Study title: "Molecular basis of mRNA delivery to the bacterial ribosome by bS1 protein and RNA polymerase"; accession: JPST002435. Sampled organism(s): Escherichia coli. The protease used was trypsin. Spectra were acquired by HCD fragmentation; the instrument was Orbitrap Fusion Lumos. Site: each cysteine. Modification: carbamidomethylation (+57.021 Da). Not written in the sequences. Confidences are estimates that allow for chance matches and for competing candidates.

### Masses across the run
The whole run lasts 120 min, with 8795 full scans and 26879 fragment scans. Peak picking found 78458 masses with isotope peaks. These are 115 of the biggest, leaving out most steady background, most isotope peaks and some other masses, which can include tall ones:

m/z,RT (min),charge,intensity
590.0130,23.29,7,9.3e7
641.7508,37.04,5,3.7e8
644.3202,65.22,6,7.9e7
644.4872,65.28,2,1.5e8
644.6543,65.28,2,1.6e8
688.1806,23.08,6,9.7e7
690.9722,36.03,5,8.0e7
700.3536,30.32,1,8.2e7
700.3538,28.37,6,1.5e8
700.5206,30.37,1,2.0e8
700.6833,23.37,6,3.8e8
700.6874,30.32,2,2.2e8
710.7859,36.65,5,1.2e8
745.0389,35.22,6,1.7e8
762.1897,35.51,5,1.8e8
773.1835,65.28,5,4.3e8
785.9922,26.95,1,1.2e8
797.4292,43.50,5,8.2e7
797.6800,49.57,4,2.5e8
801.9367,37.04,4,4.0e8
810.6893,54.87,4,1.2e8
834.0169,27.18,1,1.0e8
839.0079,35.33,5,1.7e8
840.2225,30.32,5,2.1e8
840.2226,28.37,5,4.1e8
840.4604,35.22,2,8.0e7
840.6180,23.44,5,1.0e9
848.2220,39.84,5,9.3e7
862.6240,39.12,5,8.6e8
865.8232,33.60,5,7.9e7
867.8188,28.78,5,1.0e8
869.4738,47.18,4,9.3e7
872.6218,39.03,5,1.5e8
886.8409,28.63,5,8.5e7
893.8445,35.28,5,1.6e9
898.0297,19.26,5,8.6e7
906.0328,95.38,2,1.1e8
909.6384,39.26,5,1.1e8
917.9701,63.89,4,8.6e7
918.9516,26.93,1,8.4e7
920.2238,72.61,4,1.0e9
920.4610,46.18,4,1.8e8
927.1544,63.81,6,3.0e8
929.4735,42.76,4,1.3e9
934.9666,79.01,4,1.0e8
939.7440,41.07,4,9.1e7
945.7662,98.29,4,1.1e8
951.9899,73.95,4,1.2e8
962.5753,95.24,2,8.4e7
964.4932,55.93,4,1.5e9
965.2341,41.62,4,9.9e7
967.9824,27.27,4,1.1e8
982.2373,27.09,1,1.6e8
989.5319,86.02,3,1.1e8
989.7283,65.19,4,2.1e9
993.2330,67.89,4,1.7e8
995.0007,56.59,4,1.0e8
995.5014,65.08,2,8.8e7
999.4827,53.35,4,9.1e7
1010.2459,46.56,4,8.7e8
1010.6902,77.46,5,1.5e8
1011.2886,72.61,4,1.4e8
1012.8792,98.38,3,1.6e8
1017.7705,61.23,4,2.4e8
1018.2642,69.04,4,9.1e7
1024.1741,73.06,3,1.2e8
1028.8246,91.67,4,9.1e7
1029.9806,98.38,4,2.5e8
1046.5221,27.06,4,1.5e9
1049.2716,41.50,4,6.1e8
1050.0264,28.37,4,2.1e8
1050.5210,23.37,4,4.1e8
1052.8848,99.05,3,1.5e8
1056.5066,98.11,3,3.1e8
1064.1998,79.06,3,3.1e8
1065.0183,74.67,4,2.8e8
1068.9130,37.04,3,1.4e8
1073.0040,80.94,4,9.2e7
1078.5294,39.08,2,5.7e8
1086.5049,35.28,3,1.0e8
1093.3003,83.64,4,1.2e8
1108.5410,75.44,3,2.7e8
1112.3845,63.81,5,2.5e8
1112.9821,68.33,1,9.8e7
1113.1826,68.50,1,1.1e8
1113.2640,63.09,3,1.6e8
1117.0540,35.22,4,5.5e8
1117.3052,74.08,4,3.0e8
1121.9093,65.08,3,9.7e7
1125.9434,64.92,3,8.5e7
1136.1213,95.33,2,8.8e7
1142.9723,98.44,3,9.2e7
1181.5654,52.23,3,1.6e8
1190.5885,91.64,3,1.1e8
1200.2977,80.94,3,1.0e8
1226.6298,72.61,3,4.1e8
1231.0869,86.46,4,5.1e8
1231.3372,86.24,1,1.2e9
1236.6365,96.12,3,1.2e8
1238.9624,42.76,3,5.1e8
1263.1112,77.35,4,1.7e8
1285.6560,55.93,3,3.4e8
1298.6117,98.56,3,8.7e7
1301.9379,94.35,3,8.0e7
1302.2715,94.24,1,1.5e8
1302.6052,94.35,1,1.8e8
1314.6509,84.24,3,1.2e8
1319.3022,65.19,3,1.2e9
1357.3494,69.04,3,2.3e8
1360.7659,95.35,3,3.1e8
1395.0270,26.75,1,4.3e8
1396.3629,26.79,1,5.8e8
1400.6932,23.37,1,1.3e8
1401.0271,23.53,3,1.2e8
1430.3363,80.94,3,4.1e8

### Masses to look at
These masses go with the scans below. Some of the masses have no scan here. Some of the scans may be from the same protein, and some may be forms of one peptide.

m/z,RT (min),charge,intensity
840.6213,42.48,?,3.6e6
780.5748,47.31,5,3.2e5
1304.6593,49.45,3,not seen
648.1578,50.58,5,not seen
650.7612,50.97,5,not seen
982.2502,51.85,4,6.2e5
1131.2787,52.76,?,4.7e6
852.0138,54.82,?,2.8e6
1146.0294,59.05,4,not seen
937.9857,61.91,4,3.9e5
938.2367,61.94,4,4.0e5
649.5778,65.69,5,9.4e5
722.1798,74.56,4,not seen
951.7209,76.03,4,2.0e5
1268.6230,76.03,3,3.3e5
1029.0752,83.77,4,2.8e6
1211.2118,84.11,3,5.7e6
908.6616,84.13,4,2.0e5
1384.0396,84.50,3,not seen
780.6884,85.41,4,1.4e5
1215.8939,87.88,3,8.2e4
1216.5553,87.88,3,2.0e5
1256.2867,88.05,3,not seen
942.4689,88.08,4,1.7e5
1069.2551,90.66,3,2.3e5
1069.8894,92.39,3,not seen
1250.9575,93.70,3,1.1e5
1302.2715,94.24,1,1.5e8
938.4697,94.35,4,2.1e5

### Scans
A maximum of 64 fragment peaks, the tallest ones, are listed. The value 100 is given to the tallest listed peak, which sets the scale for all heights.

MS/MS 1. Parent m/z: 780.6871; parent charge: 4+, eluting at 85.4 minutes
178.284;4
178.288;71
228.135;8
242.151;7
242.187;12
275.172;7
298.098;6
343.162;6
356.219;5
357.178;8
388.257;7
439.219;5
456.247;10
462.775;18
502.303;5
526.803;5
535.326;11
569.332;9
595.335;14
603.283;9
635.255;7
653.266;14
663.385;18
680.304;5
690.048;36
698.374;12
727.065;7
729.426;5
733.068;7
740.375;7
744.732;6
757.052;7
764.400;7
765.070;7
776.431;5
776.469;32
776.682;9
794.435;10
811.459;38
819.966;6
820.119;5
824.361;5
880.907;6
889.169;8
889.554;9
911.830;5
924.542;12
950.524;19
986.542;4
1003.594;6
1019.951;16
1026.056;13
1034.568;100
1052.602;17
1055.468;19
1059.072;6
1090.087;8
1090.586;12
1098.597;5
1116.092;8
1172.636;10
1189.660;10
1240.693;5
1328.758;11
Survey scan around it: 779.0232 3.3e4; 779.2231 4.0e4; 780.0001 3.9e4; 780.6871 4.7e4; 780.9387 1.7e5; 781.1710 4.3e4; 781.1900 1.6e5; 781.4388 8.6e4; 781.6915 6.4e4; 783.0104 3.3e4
Proposed peptide: LNEVIELLQPAWQKEPDLNLLQFLQK
Est. probability: 0.99
Source protein: Protein YihD (yihD, P0ADQ1)
Peak annotations:
b2 228.135
LQ internal 242.151
y2 275.172
NEV internal 343.162
IEL internal 356.219
b3 357.178
y3 388.257
b4-NH3 439.219
b4 456.247
y8^2 502.303
y4 535.326
b5 569.332
y5 663.385
y17^3 690.048
b6 698.374
PAWQKE internal 740.375
prec-NH3^4 776.431
y6 776.469
prec-NH3^4 isotope 776.682
b7-NH3 794.435
b7 811.459
y7 889.554
b8 924.542
y15^2 950.524
y8 1003.594
y17-NH3^2 1026.056
y17^2 1034.568
b9 1052.602
b18^2 1059.072
y18-NH3^2 1090.087
y18-NH3^2 isotope 1090.586
y18^2 1098.597
b19^2 1116.092
b20^2 1172.636
y11 1328.758

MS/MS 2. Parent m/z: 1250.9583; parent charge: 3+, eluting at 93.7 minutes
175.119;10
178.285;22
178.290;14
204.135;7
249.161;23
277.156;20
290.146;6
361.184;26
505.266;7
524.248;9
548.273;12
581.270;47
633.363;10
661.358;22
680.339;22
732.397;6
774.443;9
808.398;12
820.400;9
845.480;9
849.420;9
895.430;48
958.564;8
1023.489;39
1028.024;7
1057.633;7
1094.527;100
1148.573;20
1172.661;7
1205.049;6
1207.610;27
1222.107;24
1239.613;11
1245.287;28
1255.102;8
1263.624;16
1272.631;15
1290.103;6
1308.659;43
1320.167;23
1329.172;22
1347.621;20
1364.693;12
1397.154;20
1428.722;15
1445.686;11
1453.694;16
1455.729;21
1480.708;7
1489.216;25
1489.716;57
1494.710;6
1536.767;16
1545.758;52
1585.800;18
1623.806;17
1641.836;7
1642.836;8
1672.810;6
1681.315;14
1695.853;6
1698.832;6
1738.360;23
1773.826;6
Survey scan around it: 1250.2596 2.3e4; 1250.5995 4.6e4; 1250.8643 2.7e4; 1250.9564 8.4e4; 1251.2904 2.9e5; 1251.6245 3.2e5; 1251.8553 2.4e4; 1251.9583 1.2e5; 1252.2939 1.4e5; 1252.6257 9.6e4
Proposed peptide: YLLDGVIALVDAVHADEQMNQFTIAQSQVGYADR
Est. probability: 0.99
Source protein: Zinc chaperone YjiA (yjiA, P24203)
Peak annotations:
y1 175.119
a2 249.161
b2 277.156
y2 290.146
y3 361.184
b4 505.266
y4 524.248
y5 581.270
a6 633.363
b6 661.358
y6 680.339
b7 774.443
y7 808.398
b8 845.480
y15^2 849.420
y8 895.430
b9 958.564
y9 1023.489
b10 1057.633
y10 1094.527
b21^2 1148.573
b11 1172.661
y21^2 1205.049
y11 1207.610
b22^2 1222.107
prec-NH3^3 1245.287
b23-H2O^2 1263.624
b23^2 1272.631
y23^2 1290.103
y12 1308.659
b24-H2O^2 1320.167
b24^2 1329.172
y24^2 1347.621
b25^2 1364.693
y25^2 1397.154
b26^2 1428.722
y26^2 1453.694
y13 1455.729
y27-NH3^2 1480.708
y27^2 1489.216
y27^2 isotope 1489.716
y28^2 1545.758
b29^2 1585.800
y30^2 1623.806
y31-NH3^2 1672.810
y31^2 1681.315
b31^2 1695.853

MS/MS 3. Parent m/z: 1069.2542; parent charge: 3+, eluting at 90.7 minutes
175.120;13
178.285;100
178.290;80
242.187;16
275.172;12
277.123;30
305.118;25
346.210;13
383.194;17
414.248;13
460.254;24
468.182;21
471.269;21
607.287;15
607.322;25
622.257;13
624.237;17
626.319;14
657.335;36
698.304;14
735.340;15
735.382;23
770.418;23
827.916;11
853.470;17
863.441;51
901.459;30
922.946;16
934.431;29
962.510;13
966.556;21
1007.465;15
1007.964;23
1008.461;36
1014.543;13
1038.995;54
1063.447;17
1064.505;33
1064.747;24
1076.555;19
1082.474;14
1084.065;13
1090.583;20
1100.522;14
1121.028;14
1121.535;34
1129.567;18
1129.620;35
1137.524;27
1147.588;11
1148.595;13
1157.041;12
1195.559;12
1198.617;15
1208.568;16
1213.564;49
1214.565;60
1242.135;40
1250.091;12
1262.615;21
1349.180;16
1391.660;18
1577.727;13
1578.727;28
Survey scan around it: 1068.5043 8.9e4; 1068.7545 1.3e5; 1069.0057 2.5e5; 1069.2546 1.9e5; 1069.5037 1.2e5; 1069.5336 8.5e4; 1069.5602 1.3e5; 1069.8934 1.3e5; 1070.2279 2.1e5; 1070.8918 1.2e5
Proposed peptide: unknown

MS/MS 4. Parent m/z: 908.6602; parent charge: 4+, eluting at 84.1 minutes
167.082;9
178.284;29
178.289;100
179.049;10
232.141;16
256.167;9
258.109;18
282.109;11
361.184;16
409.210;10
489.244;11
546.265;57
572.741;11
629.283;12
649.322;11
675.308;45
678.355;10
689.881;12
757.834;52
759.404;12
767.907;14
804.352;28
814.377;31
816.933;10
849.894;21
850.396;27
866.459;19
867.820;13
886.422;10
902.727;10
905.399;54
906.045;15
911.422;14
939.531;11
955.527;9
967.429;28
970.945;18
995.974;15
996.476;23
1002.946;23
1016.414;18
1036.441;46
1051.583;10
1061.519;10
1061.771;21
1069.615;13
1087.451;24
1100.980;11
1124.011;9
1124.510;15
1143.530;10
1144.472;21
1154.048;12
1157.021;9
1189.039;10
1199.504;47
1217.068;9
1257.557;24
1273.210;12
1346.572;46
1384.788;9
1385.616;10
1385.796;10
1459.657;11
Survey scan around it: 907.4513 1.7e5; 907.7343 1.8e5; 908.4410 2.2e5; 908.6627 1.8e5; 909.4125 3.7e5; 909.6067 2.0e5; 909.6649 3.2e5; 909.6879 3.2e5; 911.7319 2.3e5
Proposed peptide: AALNADCDGQAGLQELAGNATMLFYMTEEGQEGR
Est. probability: 0.99
Source protein: 1,4-dihydroxy-2-naphthoyl-CoA synthase (menB, P0ABU0)
Peak annotations:
y2 232.141
b3 256.167
QE internal 258.109
y3 361.184
y4 489.244
y5 546.265
y6 675.308
y7 804.352
y8 905.399
y17^2 967.429
y18^2 1002.946
b10 1016.414
y9 1036.441
b11 1087.451
y20^2 1124.011
y20^2 isotope 1124.510
b12 1144.472
y10 1199.504
b13 1257.557
y11 1346.572
b14 1385.616
y12 1459.657

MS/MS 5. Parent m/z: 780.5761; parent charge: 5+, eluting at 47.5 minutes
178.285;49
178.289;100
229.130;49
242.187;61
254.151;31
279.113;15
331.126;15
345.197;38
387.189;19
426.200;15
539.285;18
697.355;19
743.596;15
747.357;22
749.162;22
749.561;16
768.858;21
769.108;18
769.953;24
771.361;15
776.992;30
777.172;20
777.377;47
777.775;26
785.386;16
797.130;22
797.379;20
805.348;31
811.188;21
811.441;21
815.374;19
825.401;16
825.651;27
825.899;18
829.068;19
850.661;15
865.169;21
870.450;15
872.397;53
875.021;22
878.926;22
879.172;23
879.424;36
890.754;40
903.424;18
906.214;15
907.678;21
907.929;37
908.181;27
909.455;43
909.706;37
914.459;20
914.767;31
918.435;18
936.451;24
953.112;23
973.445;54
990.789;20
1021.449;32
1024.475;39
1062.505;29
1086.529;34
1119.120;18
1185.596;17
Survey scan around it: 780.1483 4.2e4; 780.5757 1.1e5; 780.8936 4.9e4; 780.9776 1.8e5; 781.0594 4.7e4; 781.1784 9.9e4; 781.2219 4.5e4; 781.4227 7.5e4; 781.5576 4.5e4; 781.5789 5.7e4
Proposed peptide: ASLDGGTLLTNDAGEMLFAEHHFSAGPLQITTCMHR
Est. probability: 0.60
Source protein: Putative oxidoreductase YceM (yceM, P75931), if the peptide is right
Peak annotations:
b3-H2O 254.151
b4 387.189
b5-H2O 426.200
b8-H2O 697.355
y19^3 747.357
prec-NH3^5 777.172
prec-NH3^5 isotope 777.377
y6 805.348
y23^3 890.754
y7 918.435
y26^3 990.789
y27^3 1024.475

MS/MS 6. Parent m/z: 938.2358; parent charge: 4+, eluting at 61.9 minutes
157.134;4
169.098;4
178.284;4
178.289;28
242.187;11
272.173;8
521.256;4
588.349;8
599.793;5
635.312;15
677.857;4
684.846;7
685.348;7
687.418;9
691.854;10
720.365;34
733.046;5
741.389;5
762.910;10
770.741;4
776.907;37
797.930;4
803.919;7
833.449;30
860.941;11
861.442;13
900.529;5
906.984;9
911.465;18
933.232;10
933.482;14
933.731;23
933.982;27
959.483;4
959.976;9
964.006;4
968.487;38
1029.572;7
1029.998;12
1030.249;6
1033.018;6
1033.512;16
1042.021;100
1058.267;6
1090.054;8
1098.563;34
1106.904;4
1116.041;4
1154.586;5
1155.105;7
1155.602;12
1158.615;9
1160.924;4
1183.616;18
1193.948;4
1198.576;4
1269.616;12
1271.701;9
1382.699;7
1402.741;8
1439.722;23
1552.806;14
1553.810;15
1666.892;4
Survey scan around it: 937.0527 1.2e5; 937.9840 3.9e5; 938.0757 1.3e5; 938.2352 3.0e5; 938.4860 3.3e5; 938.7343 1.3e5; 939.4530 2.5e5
Proposed peptide: APVYTVTHGDIDLGLLFNTNGFMLEENVVSTKPR isolated at M+2
Est. probability: 0.99
Source protein: Zinc chaperone YjiA (yjiA, P24203)
Peak annotations:
b2 169.098
y2 272.173
b10^2 521.256
y5 588.349
b12^2 635.312
y6 687.418
b13^2 691.854
b14^2 720.365
b15^2 776.907
y14^2 803.919
b16^2 833.449
y15^2 860.941
y15^2 isotope 861.442
y8 900.529
b17^2 906.984
y16^2 911.465
prec-H2O^4 933.232
prec-NH3^4 933.482
prec-NH3^4 isotope 933.731
prec-NH3^4 2nd isotope 933.982
y17-H2O^2 959.483
y17-NH3^2 959.976
b18^2 964.006
y17^2 968.487
y9 1029.572
y18-H2O^2 1033.018
y18-NH3^2 1033.512
y18^2 1042.021
y19-NH3^2 1090.054
y19^2 1098.563
b11 1154.586
y20^2 1155.105
y20^2 isotope 1155.602
y10 1158.615
y31^3 1160.924
y21^2 1183.616
y32^3 1193.948
b12 1269.616
y11 1271.701
b13 1382.699
y12 1402.741
b14 1439.722
b15 1552.806
b15 isotope 1553.810

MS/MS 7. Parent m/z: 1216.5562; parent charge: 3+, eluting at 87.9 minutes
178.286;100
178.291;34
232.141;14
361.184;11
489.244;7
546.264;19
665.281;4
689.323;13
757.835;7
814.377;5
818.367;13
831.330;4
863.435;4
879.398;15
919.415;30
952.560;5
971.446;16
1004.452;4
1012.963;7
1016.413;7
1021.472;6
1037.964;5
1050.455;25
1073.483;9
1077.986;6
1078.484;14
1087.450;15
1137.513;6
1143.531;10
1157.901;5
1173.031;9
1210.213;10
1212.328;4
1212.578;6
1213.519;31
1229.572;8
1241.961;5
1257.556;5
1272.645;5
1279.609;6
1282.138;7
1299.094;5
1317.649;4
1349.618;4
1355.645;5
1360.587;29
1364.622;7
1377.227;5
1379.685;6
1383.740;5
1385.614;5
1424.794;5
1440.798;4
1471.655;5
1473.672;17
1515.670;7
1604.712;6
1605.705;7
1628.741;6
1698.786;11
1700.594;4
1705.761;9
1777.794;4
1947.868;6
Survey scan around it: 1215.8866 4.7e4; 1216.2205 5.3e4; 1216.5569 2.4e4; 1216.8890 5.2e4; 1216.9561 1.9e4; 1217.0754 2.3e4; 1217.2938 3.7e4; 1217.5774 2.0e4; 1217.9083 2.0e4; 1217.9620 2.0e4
Relative to scan 4, this peptide measures about 16.04 Da heavier. Shared peaks include that scan's b10, b11, b13, b14, y2, y3, y4 and y5.
Proposed peptide: AALNADCDGQAGLQELAGNATMLFYM[Oxidation]TEEGQEGR
Est. probability: 0.70
Alternatives: AALNADCDGQAGLQELAGNATM[Oxidation]LFYMTEEGQEGR - 0.20
Positional isomers that this scan does not fully resolve.
Source protein: 1,4-dihydroxy-2-naphthoyl-CoA synthase (menB, P0ABU0)
Peak annotations for the leading candidate:
y2 232.141
y3 361.184
y4 489.244
y5 546.264
b8 831.330
b10 1016.413
b11 1087.450
b13 1257.556
b14 1385.614
b17 1698.786

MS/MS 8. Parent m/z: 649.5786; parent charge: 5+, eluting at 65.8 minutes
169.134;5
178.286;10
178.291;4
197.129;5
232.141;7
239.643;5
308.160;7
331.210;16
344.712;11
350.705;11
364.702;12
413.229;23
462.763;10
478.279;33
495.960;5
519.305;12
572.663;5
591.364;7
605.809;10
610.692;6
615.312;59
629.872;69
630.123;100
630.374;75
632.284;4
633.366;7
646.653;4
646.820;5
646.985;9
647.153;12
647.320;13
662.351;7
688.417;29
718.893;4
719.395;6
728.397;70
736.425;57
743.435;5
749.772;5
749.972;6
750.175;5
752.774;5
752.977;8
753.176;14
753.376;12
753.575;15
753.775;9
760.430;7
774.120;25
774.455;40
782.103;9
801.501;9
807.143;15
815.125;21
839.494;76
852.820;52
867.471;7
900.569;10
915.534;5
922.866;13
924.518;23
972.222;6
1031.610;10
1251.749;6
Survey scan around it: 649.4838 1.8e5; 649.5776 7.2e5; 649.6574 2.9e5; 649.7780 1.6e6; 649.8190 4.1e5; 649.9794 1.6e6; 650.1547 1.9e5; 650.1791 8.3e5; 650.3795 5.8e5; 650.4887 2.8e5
Proposed peptide: SERIEIPVLPLRDVVVYPHMVIPLFVGR
Est. probability: 0.99
Source protein: Lon protease (lon, P0A9M0)
Peak annotations:
PV-CO internal 169.134
PV internal 197.129
y2 232.141
y4^2 239.643
b5^2 308.160
y3 331.210
y6^2 344.712
b6^2 364.702
b7^2 413.229
b8^2 462.763
y4 478.279
b9^2 519.305
y5 591.364
b5 615.312
y11^2 633.366
y6 688.417
b6 728.397
y19^3 736.425
y20^3 774.120
y20^3 isotope 774.455
b20^3 782.103
y7 801.501
y21^3 807.143
b21^3 815.125
y22^3 839.494
b22^3 852.820
y8 900.569
b24^3 922.866
b8 924.518
y9 1031.610

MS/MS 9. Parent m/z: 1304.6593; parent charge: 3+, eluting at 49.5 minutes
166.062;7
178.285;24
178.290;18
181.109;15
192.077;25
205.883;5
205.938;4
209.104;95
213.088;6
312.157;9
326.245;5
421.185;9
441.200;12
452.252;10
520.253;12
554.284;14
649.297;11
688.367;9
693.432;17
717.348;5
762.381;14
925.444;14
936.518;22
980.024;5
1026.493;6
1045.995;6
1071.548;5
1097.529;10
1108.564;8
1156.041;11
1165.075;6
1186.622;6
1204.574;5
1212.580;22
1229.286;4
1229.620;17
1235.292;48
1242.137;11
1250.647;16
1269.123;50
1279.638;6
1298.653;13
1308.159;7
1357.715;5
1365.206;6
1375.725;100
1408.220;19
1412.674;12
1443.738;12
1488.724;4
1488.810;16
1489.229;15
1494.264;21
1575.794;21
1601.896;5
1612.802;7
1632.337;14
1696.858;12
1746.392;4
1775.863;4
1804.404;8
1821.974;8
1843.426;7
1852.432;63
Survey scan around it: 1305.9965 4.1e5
Proposed peptide: AHPDVELYTASIDQGLNEHGYIIPGLGDAGDKIFGTK
Est. probability: 0.99
Source protein: Uracil phosphoribosyltransferase (upp, P0A8F2)
Peak annotations:
a2 181.109
b2 209.104
PD internal 213.088
PDV internal 312.157
b4 421.185
PDVE internal 441.200
y4 452.252
b5 520.253
PDVEL internal 554.284
b6 649.297
y14^2 688.367
y6 693.432
PDVELY internal 717.348
b7 762.381
b8 925.444
y9 936.518
y19^2 980.024
b9 1026.493
b19^2 1045.995
b10 1097.529
y11 1108.564
b21^2 1156.041
y23^2 1186.622
b22^2 1212.580
y35^3 1235.292
y24-NH3^2 1242.137
y24^2 1250.647
b23^2 1269.123
b12-H2O 1279.638
prec-H2O^3 1298.653
y25^2 1308.159
y14-H2O 1357.715
y14 1375.725
y27^2 1408.220
b13 1412.674
y28^2 1443.738
b28^2 1488.724
y15 1488.810
b28^2 isotope 1489.229
y29^2 1494.264
y30^2 1575.794
y16 1601.896
y31^2 1632.337
y32^2 1696.858
y33^2 1746.392
b34^2 1804.404
y18 1821.974
y35-H2O^2 1843.426
y35^2 1852.432

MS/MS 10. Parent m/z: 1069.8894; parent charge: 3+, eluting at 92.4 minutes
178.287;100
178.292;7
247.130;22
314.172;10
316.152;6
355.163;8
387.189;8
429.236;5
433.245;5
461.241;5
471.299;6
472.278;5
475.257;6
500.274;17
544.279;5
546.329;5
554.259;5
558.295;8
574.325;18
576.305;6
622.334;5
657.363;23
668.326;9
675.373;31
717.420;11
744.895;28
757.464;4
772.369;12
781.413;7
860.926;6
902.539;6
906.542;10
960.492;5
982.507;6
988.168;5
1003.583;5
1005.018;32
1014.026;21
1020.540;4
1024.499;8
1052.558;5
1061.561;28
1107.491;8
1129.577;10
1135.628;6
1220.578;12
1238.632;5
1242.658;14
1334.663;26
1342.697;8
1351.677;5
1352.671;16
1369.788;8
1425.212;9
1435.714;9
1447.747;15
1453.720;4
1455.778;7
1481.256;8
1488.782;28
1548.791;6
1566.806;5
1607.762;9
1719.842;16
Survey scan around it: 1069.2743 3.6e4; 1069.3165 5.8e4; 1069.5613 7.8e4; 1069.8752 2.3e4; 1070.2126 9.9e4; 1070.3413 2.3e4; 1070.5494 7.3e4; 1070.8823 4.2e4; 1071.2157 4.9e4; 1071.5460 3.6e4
Proposed peptide: LSDIAPTMLSLM[Oxidation]GMEIPQEMTGKPLFIVE
Est. probability: 0.30
Alternatives: LSDIAPTM[Oxidation]LSLMGMEIPQEMTGKPLFIVE - 0.30; LSDIAPTMLSLMGM[Oxidation]EIPQEMTGKPLFIVE - 0.25
Positional isomers that this scan does not fully resolve.
Source protein: 2,3-bisphosphoglycerate-independent phosphoglycerate mutase (gpmI, Q8XDE9)
Peak annotations for the leading candidate:
y2 247.130
b3 316.152
PQE internal 355.163
SDIA internal 387.189
b4 429.236
LSLM[Oxidation] internal 461.241
PLFI internal 471.299
a5 472.278
b5 500.274
y6 717.420
y13^2 744.895
y8 902.539
y9 1003.583
y18-H2O^2 1024.499
b27^2 1481.256
y13 1488.782
b16 1719.842

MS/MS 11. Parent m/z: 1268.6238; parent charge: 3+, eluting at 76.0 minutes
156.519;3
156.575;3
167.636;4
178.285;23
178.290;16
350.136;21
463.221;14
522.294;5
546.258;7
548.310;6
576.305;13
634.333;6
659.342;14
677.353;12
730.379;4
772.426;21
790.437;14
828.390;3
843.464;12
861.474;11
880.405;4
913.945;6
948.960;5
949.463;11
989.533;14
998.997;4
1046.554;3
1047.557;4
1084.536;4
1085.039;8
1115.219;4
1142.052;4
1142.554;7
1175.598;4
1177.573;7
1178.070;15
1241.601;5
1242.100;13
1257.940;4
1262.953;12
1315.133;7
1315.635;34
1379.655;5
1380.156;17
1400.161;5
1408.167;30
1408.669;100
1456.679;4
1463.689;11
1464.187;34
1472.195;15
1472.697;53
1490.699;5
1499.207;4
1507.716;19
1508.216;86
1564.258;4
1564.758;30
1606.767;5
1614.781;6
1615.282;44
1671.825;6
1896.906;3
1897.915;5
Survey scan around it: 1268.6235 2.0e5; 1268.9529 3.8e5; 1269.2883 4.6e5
Proposed peptide: AYDLLTLAQGEFQADTAVAGLQAAYARDENDEFVK
Est. probability: 0.99
Source protein: 2,3-bisphosphoglycerate-independent phosphoglycerate mutase (gpmI, Q8XDE9)
Peak annotations:
b3 350.136
b4 463.221
y4 522.294
a5 548.310
b5 576.305
b6-H2O 659.342
b6 677.353
b7-H2O 772.426
b7 790.437
y14^2 828.390
b8-H2O 843.464
b8 861.474
y7 880.405
y17^2 948.960
y17^2 isotope 949.463
b9 989.533
b10 1046.554
b10 isotope 1047.557
y20^2 1084.536
y20^2 isotope 1085.039
y21^2 1142.052
y21^2 isotope 1142.554
b11 1175.598
y22^2 1177.573
y22^2 isotope 1178.070
y23^2 1241.601
y23^2 isotope 1242.100
prec-NH3^3 1262.953
y24^2 1315.133
y25^2 1379.655
y26^2 1408.167
y12 1456.679
y27-NH3^2 1463.689
y27-NH3^2 isotope 1464.187
y27^2 1472.195
y28-NH3^2 1499.207
y28^2 1507.716
y29^2 1564.258
y30^2 1614.781
y17 1896.906
y17 isotope 1897.915

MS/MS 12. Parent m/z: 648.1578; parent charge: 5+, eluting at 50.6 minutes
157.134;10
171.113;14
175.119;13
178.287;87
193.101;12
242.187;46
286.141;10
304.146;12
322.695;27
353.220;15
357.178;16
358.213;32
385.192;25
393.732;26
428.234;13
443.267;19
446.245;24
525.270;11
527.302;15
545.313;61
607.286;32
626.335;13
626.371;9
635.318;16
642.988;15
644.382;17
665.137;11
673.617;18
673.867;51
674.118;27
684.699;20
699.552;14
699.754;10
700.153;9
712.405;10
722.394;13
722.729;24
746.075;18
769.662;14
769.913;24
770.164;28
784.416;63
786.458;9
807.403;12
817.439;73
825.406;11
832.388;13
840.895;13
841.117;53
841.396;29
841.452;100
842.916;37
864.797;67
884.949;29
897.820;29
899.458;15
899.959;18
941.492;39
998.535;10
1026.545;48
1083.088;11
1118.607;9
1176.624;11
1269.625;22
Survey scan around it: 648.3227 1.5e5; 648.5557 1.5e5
Proposed peptide: no peptide assigned

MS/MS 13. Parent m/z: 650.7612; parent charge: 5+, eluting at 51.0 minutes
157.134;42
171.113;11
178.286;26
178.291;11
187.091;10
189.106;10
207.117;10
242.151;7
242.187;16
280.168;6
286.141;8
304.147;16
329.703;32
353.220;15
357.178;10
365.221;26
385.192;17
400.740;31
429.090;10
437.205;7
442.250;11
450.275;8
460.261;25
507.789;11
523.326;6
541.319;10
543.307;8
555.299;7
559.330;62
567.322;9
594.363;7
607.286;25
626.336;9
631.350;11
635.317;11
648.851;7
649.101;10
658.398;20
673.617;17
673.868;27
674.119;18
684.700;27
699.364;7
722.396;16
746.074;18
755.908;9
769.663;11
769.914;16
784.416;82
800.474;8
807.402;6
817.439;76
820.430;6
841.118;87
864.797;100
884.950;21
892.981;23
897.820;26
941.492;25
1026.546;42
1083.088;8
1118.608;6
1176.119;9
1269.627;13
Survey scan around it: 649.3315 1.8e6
Proposed peptide: unidentified

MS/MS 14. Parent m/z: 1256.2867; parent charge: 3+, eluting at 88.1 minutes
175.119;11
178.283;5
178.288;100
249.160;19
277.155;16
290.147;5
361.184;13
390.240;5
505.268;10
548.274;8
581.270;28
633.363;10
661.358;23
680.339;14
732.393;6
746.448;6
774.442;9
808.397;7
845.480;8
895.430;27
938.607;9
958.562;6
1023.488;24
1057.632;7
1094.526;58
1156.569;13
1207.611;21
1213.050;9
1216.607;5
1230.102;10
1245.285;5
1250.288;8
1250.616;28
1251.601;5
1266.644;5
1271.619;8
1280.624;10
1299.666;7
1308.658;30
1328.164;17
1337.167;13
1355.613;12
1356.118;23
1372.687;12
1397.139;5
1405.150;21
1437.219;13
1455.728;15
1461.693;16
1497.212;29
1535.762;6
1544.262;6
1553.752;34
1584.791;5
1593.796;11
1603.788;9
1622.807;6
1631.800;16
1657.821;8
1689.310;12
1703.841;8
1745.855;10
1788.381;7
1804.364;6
Relative to scan 2, this peptide measures about 15.99 Da heavier. The peaks in common include scan 2's y6, y7, y8, y9, y10, y11, y12 and y13. Moved by the same mass, divided by the ion's charge: scan 2's b21^2 to 1156.569, b22^2 to 1230.102, b23^2 to 1280.624, b24^2 to 1337.167, b25^2 to 1372.687.
Proposed peptide: YLLDGVIALVDAVHADEQM[Oxidation]NQFTIAQSQVGYADR
Est. probability: 0.99
Source protein: Zinc chaperone YjiA (yjiA, P24203)
Peak annotations:
y1 175.119
a2 249.160
b2 277.155
y2 290.147
y3 361.184
b3 390.240
b4 505.268
y5 581.270
a6 633.363
b6 661.358
y6 680.339
a7 746.448
b7 774.442
y7 808.397
b8 845.480
y8 895.430
b9 958.562
y9 1023.488
b10 1057.632
y10 1094.526
b21^2 1156.569
y11 1207.611
y21^2 1213.050
b22^2 1230.102
prec-H2O^3 1250.288
prec-NH3^3 1250.616
b23-H2O^2 1271.619
b23^2 1280.624
y12 1308.658
b24-H2O^2 1328.164
b24^2 1337.167
y24^2 1355.613
y24^2 isotope 1356.118
b25^2 1372.687
y25^2 1405.150
y13 1455.728
y26^2 1461.693
y27^2 1497.212
b28-NH3^2 1535.762
b28^2 1544.262
y28^2 1553.752
b29-H2O^2 1584.791
b29^2 1593.796
y30-H2O^2 1622.807
y30^2 1631.800
y31^2 1689.310
b31^2 1703.841
y32^2 1745.855

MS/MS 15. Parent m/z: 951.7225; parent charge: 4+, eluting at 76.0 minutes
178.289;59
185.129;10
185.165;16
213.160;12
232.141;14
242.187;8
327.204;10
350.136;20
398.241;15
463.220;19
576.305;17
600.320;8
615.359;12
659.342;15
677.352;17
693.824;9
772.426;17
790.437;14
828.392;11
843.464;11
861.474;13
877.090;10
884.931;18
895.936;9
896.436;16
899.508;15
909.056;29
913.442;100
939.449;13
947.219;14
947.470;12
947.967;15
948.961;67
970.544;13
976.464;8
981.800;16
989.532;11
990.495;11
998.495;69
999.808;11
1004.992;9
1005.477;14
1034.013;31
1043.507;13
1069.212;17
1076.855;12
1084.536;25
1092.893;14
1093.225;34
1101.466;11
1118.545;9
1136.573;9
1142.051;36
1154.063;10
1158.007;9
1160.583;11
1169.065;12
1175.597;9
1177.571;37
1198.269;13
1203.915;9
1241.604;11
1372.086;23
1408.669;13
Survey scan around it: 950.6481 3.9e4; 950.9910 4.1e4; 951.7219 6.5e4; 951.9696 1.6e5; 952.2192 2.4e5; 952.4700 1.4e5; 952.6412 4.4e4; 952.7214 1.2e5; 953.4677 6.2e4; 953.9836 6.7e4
The same neutral mass as scan 11, at another charge and at about the same time. Recurring here: that scan's b9, b11, y14^2, y17^2, y20^2, y21^2, y22^2 and y23^2.
Proposed peptide: AYDLLTLAQGEFQADTAVAGLQAAYARDENDEFVK
Est. probability: 0.99
Source protein: 2,3-bisphosphoglycerate-independent phosphoglycerate mutase (gpmI, Q8XDE9)
Peak annotations:
LA internal 185.129
b3 350.136
b4 463.220
b5 576.305
b6-H2O 659.342
b6 677.352
b7-H2O 772.426
b7 790.437
y14^2 828.392
b8-H2O 843.464
b8 861.474
y24^3 877.090
y15^2 884.931
y16^2 913.442
prec-H2O^4 947.219
prec-NH3^4 947.470
y17^2 948.961
y27^3 981.800
b9 989.532
y18^2 998.495
y28^3 1005.477
y19^2 1034.013
y30^3 1076.855
y20^2 1084.536
y21^2 1142.051
y22-NH3^2 1169.065
b11 1175.597
y22^2 1177.571
y23^2 1241.604

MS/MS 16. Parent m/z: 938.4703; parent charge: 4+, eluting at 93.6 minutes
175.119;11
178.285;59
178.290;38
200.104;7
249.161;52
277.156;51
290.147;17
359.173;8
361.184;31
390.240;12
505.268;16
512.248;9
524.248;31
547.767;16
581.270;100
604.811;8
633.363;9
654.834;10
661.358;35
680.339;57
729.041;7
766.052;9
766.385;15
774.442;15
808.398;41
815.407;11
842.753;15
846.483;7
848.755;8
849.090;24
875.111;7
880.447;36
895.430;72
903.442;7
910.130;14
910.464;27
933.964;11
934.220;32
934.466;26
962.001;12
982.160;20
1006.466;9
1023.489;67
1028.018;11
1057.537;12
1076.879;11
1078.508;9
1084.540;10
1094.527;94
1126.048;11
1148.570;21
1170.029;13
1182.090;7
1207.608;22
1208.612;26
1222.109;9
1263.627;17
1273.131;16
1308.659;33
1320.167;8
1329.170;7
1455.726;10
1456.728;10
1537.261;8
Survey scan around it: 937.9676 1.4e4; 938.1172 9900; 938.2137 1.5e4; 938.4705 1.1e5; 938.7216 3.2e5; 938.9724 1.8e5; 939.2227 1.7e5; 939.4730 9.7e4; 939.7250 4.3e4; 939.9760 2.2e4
The same neutral mass as scan 2, in a different charge state and at about the same time. Recurring here: scan 2's y6, y7, y8, y9, y10, y11, y12 and y13.
Proposed peptide: YLLDGVIALVDAVHADEQMNQFTIAQSQVGYADR
Est. probability: 0.99
Source protein: Zinc chaperone YjiA (yjiA, P24203)
Peak annotations:
y1 175.119
AQ internal 200.104
a2 249.161
b2 277.156
y2 290.147
y3 361.184
b3 390.240
b4 505.268
y9^2 512.248
y4 524.248
y10^2 547.767
y5 581.270
a6 633.363
y12^2 654.834
b6 661.358
y6 680.339
b7 774.442
y7 808.398
y8 895.430
prec-H2O^4 933.964
prec-NH3^4 934.220
prec-NH3^4 isotope 934.466
b18^2 962.001
y9-NH3 1006.466
y9 1023.489
b20^2 1084.540
y10 1094.527
b21^2 1148.570
y11 1207.608
y11 isotope 1208.612
b22^2 1222.109
b23-H2O^2 1263.627
y12 1308.659
b24-H2O^2 1320.167
b24^2 1329.170
y13 1455.726
y13 isotope 1456.728

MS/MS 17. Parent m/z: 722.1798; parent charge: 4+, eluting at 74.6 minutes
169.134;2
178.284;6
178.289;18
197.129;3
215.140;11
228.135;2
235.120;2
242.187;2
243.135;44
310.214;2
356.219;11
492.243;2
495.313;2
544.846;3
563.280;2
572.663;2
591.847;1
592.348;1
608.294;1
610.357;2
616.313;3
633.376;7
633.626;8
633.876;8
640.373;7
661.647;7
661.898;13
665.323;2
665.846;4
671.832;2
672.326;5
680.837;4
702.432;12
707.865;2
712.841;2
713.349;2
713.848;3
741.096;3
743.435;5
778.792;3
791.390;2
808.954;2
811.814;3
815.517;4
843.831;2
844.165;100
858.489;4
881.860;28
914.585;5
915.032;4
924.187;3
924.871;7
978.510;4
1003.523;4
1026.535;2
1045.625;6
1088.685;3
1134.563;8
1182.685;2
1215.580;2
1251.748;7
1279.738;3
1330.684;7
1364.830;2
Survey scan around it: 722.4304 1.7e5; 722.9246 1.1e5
Proposed peptide: IEIPVLPLRDVVVYPHMVIPLFVGR[Methyl]
Est. probability: 0.80
Source protein: Lon protease (lon, P0A9M0), if the peptide is right
Peak annotations:
PV-CO internal 169.134
PV internal 197.129
a2 215.140
PH internal 235.120
b2 243.135
IPV internal 310.214
b3 356.219
y10^2 591.847
y10^2 isotope 592.348
y22^4 633.376
y22^4 isotope 633.626
y22^4 2nd isotope 633.876
y11^2 640.373
y23^4 661.647
y23^4 isotope 661.898
y6 702.432
y19^3 741.096
y20^3 778.792
y21^3 811.814
y7 815.517
y22^3 844.165
y23^3 881.860
y8 914.585
y24^3 924.871
y9 1045.625
y10 1182.685
y11 1279.738

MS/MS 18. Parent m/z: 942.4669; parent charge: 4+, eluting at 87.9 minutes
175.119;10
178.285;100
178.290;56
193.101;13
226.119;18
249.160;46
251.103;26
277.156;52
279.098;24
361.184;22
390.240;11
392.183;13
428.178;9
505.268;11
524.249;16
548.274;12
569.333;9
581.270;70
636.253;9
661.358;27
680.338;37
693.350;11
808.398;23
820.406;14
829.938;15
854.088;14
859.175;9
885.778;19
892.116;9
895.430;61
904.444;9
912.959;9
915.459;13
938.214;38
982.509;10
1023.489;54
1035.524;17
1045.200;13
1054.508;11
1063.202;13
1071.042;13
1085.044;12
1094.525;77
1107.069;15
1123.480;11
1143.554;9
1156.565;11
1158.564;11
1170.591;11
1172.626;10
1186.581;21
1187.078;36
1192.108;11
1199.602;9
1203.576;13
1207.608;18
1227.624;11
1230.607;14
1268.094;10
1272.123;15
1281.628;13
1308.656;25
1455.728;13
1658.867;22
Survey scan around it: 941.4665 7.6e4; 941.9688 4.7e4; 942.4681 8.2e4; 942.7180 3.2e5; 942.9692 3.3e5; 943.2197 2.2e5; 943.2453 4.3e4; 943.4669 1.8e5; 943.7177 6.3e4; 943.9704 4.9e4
The same neutral mass as scan 14, in a different charge state and at about the same time. The peaks in common include scan 14's y6, y7, y8, y9, y10, y11, y12 and y13.
Proposed peptide: YLLDGVIALVDAVHADEQM[Oxidation]NQFTIAQSQVGYADR
Est. probability: 0.99
Source protein: Zinc chaperone YjiA (yjiA, P24203)
Peak annotations:
y1 175.119
a2 249.160
b2 277.156
y3 361.184
b3 390.240
b4 505.268
y4 524.249
y5 581.270
b6 661.358
y6 680.338
y7 808.398
y8 895.430
prec-NH3^4 938.214
y9 1023.489
b19^2 1035.524
y10 1094.525
b21^2 1156.565
y11 1207.608
b23-NH3^2 1272.123
y12 1308.656
y13 1455.728

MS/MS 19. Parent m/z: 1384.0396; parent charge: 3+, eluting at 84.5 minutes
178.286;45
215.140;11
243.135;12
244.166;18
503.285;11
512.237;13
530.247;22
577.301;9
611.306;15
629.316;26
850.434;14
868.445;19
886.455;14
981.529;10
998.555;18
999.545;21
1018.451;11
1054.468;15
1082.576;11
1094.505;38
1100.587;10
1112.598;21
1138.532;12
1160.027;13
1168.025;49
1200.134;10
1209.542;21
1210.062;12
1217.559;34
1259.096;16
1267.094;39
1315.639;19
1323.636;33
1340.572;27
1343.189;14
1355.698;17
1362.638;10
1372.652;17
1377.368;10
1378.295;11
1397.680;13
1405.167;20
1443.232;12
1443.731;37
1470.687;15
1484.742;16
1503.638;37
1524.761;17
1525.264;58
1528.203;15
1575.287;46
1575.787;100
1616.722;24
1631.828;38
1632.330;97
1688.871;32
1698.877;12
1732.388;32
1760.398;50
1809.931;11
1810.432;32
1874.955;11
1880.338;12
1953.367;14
Proposed peptide: ELASEVGSLLTYEATADLETEKVTIEGWNGPVEIDQIK isolated at M+2
Est. probability: 0.90
Source protein: Uracil phosphoribosyltransferase (upp, P0A8F2)
Peak annotations:
a2 215.140
b2 243.135
y4 503.285
b5-H2O 512.237
b5 530.247
b6-H2O 611.306
b6 629.316
b9-H2O 868.445
b9 886.455
b10-H2O 981.529
y9 998.555
b10 999.545
b11-H2O 1082.576
b11 1100.587
y10 1112.598
y24^2 1343.189
y12 1355.698
prec-H2O^3 1377.368
y26^2 1443.232
y26^2 isotope 1443.731
y13 1484.742
y27^2 1524.761
y27^2 isotope 1525.264
y28^2 1575.287
b29^2 1575.787
y29^2 1631.828
y29^2 isotope 1632.330
y15 1698.877
y32^2 1760.398
y33^2 1809.931
y33^2 isotope 1810.432

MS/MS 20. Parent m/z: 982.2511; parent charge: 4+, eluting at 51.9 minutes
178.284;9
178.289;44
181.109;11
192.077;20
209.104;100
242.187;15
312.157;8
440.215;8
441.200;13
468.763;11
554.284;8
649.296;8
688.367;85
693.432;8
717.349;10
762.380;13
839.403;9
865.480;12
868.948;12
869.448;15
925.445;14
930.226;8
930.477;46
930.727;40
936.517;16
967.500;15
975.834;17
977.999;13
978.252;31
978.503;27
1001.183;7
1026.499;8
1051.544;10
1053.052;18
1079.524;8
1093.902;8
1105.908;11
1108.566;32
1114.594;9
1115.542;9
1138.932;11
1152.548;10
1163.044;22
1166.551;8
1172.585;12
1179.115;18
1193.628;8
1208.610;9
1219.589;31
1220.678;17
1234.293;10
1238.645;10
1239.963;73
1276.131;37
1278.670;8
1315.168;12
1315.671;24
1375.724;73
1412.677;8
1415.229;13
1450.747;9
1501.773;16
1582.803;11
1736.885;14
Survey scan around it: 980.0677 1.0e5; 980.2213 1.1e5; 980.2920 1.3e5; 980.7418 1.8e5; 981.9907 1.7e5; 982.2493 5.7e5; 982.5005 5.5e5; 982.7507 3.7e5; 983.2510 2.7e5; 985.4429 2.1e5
Against scan 9, the neutral mass is about 14.02 Da heavier. Shared peaks include that scan's b8, b9, b13, y6, y9, y11, y14 and y14^2. Shifted by that mass, divided by the ion's charge: that scan's b21^2 to 1163.044, b22^2 to 1219.589, b23^2 to 1276.131, y23^2 to 1193.628, y25^2 to 1315.168.
Proposed peptide: AHPDVELYTASIDQGLNE[Methyl]HGYIIPGLGDAGDKIFGTK
Est. probability: 0.80
Source protein: Uracil phosphoribosyltransferase (upp, P0A8F2), if the peptide is right
Peak annotations:
a2 181.109
b2 209.104
KI internal 242.187
PDV internal 312.157
PGLGD internal 440.215
PDVE internal 441.200
y9^2 468.763
PDVEL internal 554.284
b6 649.296
y14^2 688.367
y6 693.432
PDVELY internal 717.349
b7 762.380
y8 865.480
b8 925.445
y35^4 930.226
y9 936.517
y28^3 967.500
prec-NH3^4 977.999
prec-NH3^4 isotope 978.252
prec-NH3^4 2nd isotope 978.503
y29^3 1001.183
b9 1026.499
y10 1051.544
b10-H2O 1079.524
y11 1108.566
b21^2 1163.044
b11-H2O 1166.551
y23^2 1193.628
b22^2 1219.589
y35^3 1239.963
b23^2 1276.131
y13 1278.670
y25^2 1315.168
y25^2 isotope 1315.671
y14 1375.724
b13 1412.677
y27^2 1415.229
y28^2 1450.747
y30^2 1582.803

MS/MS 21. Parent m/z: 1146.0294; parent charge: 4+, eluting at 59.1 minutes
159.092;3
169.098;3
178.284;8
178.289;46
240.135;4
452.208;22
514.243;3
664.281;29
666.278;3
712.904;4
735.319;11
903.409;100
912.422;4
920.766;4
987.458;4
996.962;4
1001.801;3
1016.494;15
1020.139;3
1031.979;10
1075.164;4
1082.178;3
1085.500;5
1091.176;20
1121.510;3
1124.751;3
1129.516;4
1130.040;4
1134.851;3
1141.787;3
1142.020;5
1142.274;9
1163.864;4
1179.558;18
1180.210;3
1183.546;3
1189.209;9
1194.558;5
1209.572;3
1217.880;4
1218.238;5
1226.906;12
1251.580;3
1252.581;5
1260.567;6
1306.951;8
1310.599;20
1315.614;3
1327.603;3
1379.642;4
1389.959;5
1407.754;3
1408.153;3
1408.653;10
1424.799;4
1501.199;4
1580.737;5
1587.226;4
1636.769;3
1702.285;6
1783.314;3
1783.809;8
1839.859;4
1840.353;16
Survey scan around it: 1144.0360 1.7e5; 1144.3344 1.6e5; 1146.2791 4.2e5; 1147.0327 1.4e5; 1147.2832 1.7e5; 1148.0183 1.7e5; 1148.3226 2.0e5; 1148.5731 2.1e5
Proposed peptide: LEAGDSVWWHCDVIHSVAPVENQQGWGNVMYIPAAPMCEK
Est. probability: 0.90
Source protein: Uncharacterized protein YbiU (ybiU, P75791)
Peak annotations:
imm W 159.092
AP internal 169.098
PAA internal 240.135
y8^2 452.208
y5 664.281
y6 735.319
y8 903.409
y16^2 912.422
b17-H2O^2 987.458
y9 1016.494
b27^3 1020.139
b18^2 1031.979
y38^4 1085.500
b29^3 1091.176
b20^2 1130.040
b30^3 1134.851
y10 1179.558
b31^3 1189.209
b21^2 1194.558
b32^3 1226.906
b22^2 1251.580
y11 1310.599
b23^2 1315.614
b24^2 1379.642
b25^2 1408.153
b25^2 isotope 1408.653
b26^2 1501.199
y14 1580.737
b31^2 1783.314
b31^2 isotope 1783.809
b32^2 1839.859
b32^2 isotope 1840.353

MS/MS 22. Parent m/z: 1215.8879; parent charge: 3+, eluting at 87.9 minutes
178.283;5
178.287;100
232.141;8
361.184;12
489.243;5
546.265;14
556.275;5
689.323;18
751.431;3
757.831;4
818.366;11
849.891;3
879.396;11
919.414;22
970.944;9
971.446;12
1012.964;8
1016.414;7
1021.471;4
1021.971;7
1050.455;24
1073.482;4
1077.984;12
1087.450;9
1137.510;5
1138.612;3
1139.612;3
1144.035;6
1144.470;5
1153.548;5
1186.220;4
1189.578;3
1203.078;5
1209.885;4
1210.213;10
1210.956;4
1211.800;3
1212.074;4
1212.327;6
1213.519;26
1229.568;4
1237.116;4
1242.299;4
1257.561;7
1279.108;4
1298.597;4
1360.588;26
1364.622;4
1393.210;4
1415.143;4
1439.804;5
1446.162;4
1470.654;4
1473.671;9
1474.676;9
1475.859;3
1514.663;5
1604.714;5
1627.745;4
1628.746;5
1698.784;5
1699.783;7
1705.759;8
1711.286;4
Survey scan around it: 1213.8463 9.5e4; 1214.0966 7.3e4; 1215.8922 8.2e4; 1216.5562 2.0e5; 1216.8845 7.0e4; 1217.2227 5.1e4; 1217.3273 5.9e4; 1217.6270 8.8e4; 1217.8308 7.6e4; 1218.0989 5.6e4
Compared with scan 4, the neutral mass is about 14.03 Da heavier. Recurring here: that scan's b10, b11, b12, b13, y2, y3, y4 and y5. Moved by the same mass: that scan's y6 to 689.323, y7 to 818.366, y8 to 919.414, y9 to 1050.455, y10 to 1213.519.
Proposed peptide: AALNADCDGQAGLQELAGNATMLFYMTEE[Methyl]GQEGR
Est. probability: 0.90
Source protein: 1,4-dihydroxy-2-naphthoyl-CoA synthase (menB, P0ABU0)
Peak annotations:
y2 232.141
y3 361.184
y4 489.243
y5 546.265
b6 556.275
y6 689.323
y7 818.366
y8 919.414
b10 1016.414
y9 1050.455
b11 1087.450
b12 1144.470
prec-H2O^3 1209.885
prec-NH3^3 1210.213
y10 1213.519
a13 1229.568
b13 1257.561
y11 1360.588
y12 1473.671
y12 isotope 1474.676
b15 1514.663
y13 1604.714
b16 1627.745
b16 isotope 1628.746
b17 1698.784
b17 isotope 1699.783
y14 1705.759

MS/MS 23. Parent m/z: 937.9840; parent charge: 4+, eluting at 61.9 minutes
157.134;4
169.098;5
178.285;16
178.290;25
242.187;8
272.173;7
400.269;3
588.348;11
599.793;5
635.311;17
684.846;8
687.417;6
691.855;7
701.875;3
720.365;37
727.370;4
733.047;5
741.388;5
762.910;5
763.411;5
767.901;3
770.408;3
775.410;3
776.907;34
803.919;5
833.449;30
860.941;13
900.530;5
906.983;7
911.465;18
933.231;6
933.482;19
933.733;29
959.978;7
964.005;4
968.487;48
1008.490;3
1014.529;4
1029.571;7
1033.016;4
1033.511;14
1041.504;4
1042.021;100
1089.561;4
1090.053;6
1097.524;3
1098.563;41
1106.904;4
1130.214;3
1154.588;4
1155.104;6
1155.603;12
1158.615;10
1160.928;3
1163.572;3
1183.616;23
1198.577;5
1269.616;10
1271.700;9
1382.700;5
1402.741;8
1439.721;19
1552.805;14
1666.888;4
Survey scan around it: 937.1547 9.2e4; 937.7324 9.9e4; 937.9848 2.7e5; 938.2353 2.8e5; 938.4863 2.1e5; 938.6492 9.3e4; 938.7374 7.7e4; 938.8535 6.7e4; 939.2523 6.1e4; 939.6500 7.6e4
Proposed peptide: APVYTVTHGDIDLGLLFNTNGFMLEENVVSTKPR isolated at M+1
Est. probability: 0.99
Source protein: Zinc chaperone YjiA (yjiA, P24203)
Peak annotations:
b2 169.098
y2 272.173
y3 400.269
y5 588.348
b12^2 635.311
y6 687.417
b13^2 691.855
y12^2 701.875
b14^2 720.365
b15-H2O^2 767.901
y20^3 770.408
y13^2 775.410
b15^2 776.907
y14^2 803.919
b16^2 833.449
y15^2 860.941
y8 900.530
b17^2 906.983
y16^2 911.465
prec-H2O^4 933.231
prec-NH3^4 933.482
prec-NH3^4 isotope 933.733
y17-NH3^2 959.978
b18^2 964.005
y17^2 968.487
b19^2 1014.529
y9 1029.571
y18-H2O^2 1033.016
y18-NH3^2 1033.511
b10 1041.504
y18^2 1042.021
y19-H2O^2 1089.561
y19-NH3^2 1090.053
y19^2 1098.563
b11 1154.588
y20^2 1155.104
y20^2 isotope 1155.603
y10 1158.615
y31^3 1160.928
y21^2 1183.616
b12 1269.616
y11 1271.700
b13 1382.700
y12 1402.741
b14 1439.721
b15 1552.805

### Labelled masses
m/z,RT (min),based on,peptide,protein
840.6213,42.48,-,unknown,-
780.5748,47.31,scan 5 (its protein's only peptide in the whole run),ASLDGGTLLTNDAGEMLFAEHHFSAGPLQITTCMHR (uncertain),"yceM, if the peptide is right (rests on one peptide)"
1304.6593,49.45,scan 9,AHPDVELYTASIDQGLNEHGYIIPGLGDAGDKIFGTK,upp
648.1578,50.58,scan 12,unknown,-
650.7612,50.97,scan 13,unknown,-
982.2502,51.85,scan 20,AHPDVELYTASIDQGLNE[Methyl]HGYIIPGLGDAGDKIFGTK (uncertain),"upp, if the peptide is right"
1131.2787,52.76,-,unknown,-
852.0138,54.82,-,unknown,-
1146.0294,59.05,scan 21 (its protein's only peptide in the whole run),LEAGDSVWWHCDVIHSVAPVENQQGWGNVMYIPAAPMCEK,ybiU (rests on one peptide)
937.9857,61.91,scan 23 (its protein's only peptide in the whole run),APVYTVTHGDIDLGLLFNTNGFMLEENVVSTKPR isolated at M+1,yjiA (rests on one peptide)
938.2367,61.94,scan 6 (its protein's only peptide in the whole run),APVYTVTHGDIDLGLLFNTNGFMLEENVVSTKPR isolated at M+2,yjiA (rests on one peptide)
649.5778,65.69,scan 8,SERIEIPVLPLRDVVVYPHMVIPLFVGR,lon
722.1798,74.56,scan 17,IEIPVLPLRDVVVYPHMVIPLFVGR[Methyl] (uncertain),"lon, if the peptide is right"
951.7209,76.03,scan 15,AYDLLTLAQGEFQADTAVAGLQAAYARDENDEFVK,gpmI
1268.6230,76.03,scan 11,AYDLLTLAQGEFQADTAVAGLQAAYARDENDEFVK,gpmI
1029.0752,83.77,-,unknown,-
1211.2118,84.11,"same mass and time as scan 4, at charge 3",AALNADCDGQAGLQELAGNATMLFYMTEEGQEGR,menB
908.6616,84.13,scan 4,AALNADCDGQAGLQELAGNATMLFYMTEEGQEGR,menB
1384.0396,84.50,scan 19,ELASEVGSLLTYEATADLETEKVTIEGWNGPVEIDQIK isolated at M+2,upp
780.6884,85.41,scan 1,LNEVIELLQPAWQKEPDLNLLQFLQK,yihD
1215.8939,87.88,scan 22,AALNADCDGQAGLQELAGNATMLFYMTEE[Methyl]GQEGR,menB
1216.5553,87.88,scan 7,AALNADCDGQAGLQELAGNATMLFYM[Oxidation]TEEGQEGR (site uncertain),menB
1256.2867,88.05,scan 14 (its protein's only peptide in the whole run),YLLDGVIALVDAVHADEQM[Oxidation]NQFTIAQSQVGYADR,yjiA (rests on one peptide)
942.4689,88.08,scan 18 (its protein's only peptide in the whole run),YLLDGVIALVDAVHADEQM[Oxidation]NQFTIAQSQVGYADR,yjiA (rests on one peptide)
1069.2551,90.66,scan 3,unknown,-
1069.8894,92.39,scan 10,LSDIAPTMLSLM[Oxidation]GMEIPQEMTGKPLFIVE (site uncertain),gpmI
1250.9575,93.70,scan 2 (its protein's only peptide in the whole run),YLLDGVIALVDAVHADEQMNQFTIAQSQVGYADR,yjiA (rests on one peptide)
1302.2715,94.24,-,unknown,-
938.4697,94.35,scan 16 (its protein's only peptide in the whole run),YLLDGVIALVDAVHADEQMNQFTIAQSQVGYADR,yjiA (rests on one peptide)

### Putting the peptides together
- Scans 2, 6, 14, 16, 18 and 23: 2 peptides of Zinc chaperone YjiA (yjiA, P24203). These scans cover residues 121-154 and 180-213 of its 318 residues.
- Scans 9 and 19: 2 peptides of Uracil phosphoribosyltransferase (upp, P0A8F2). These scans cover residues 30-67 and 172-208 of its 208 residues. Scan 20 may belong here too.
- Scans 10, 11 and 15: 2 peptides of 2,3-bisphosphoglycerate-independent phosphoglycerate mutase (gpmI, Q8XDE9). These scans cover residues 203-237 and 486-514 of its 514 residues.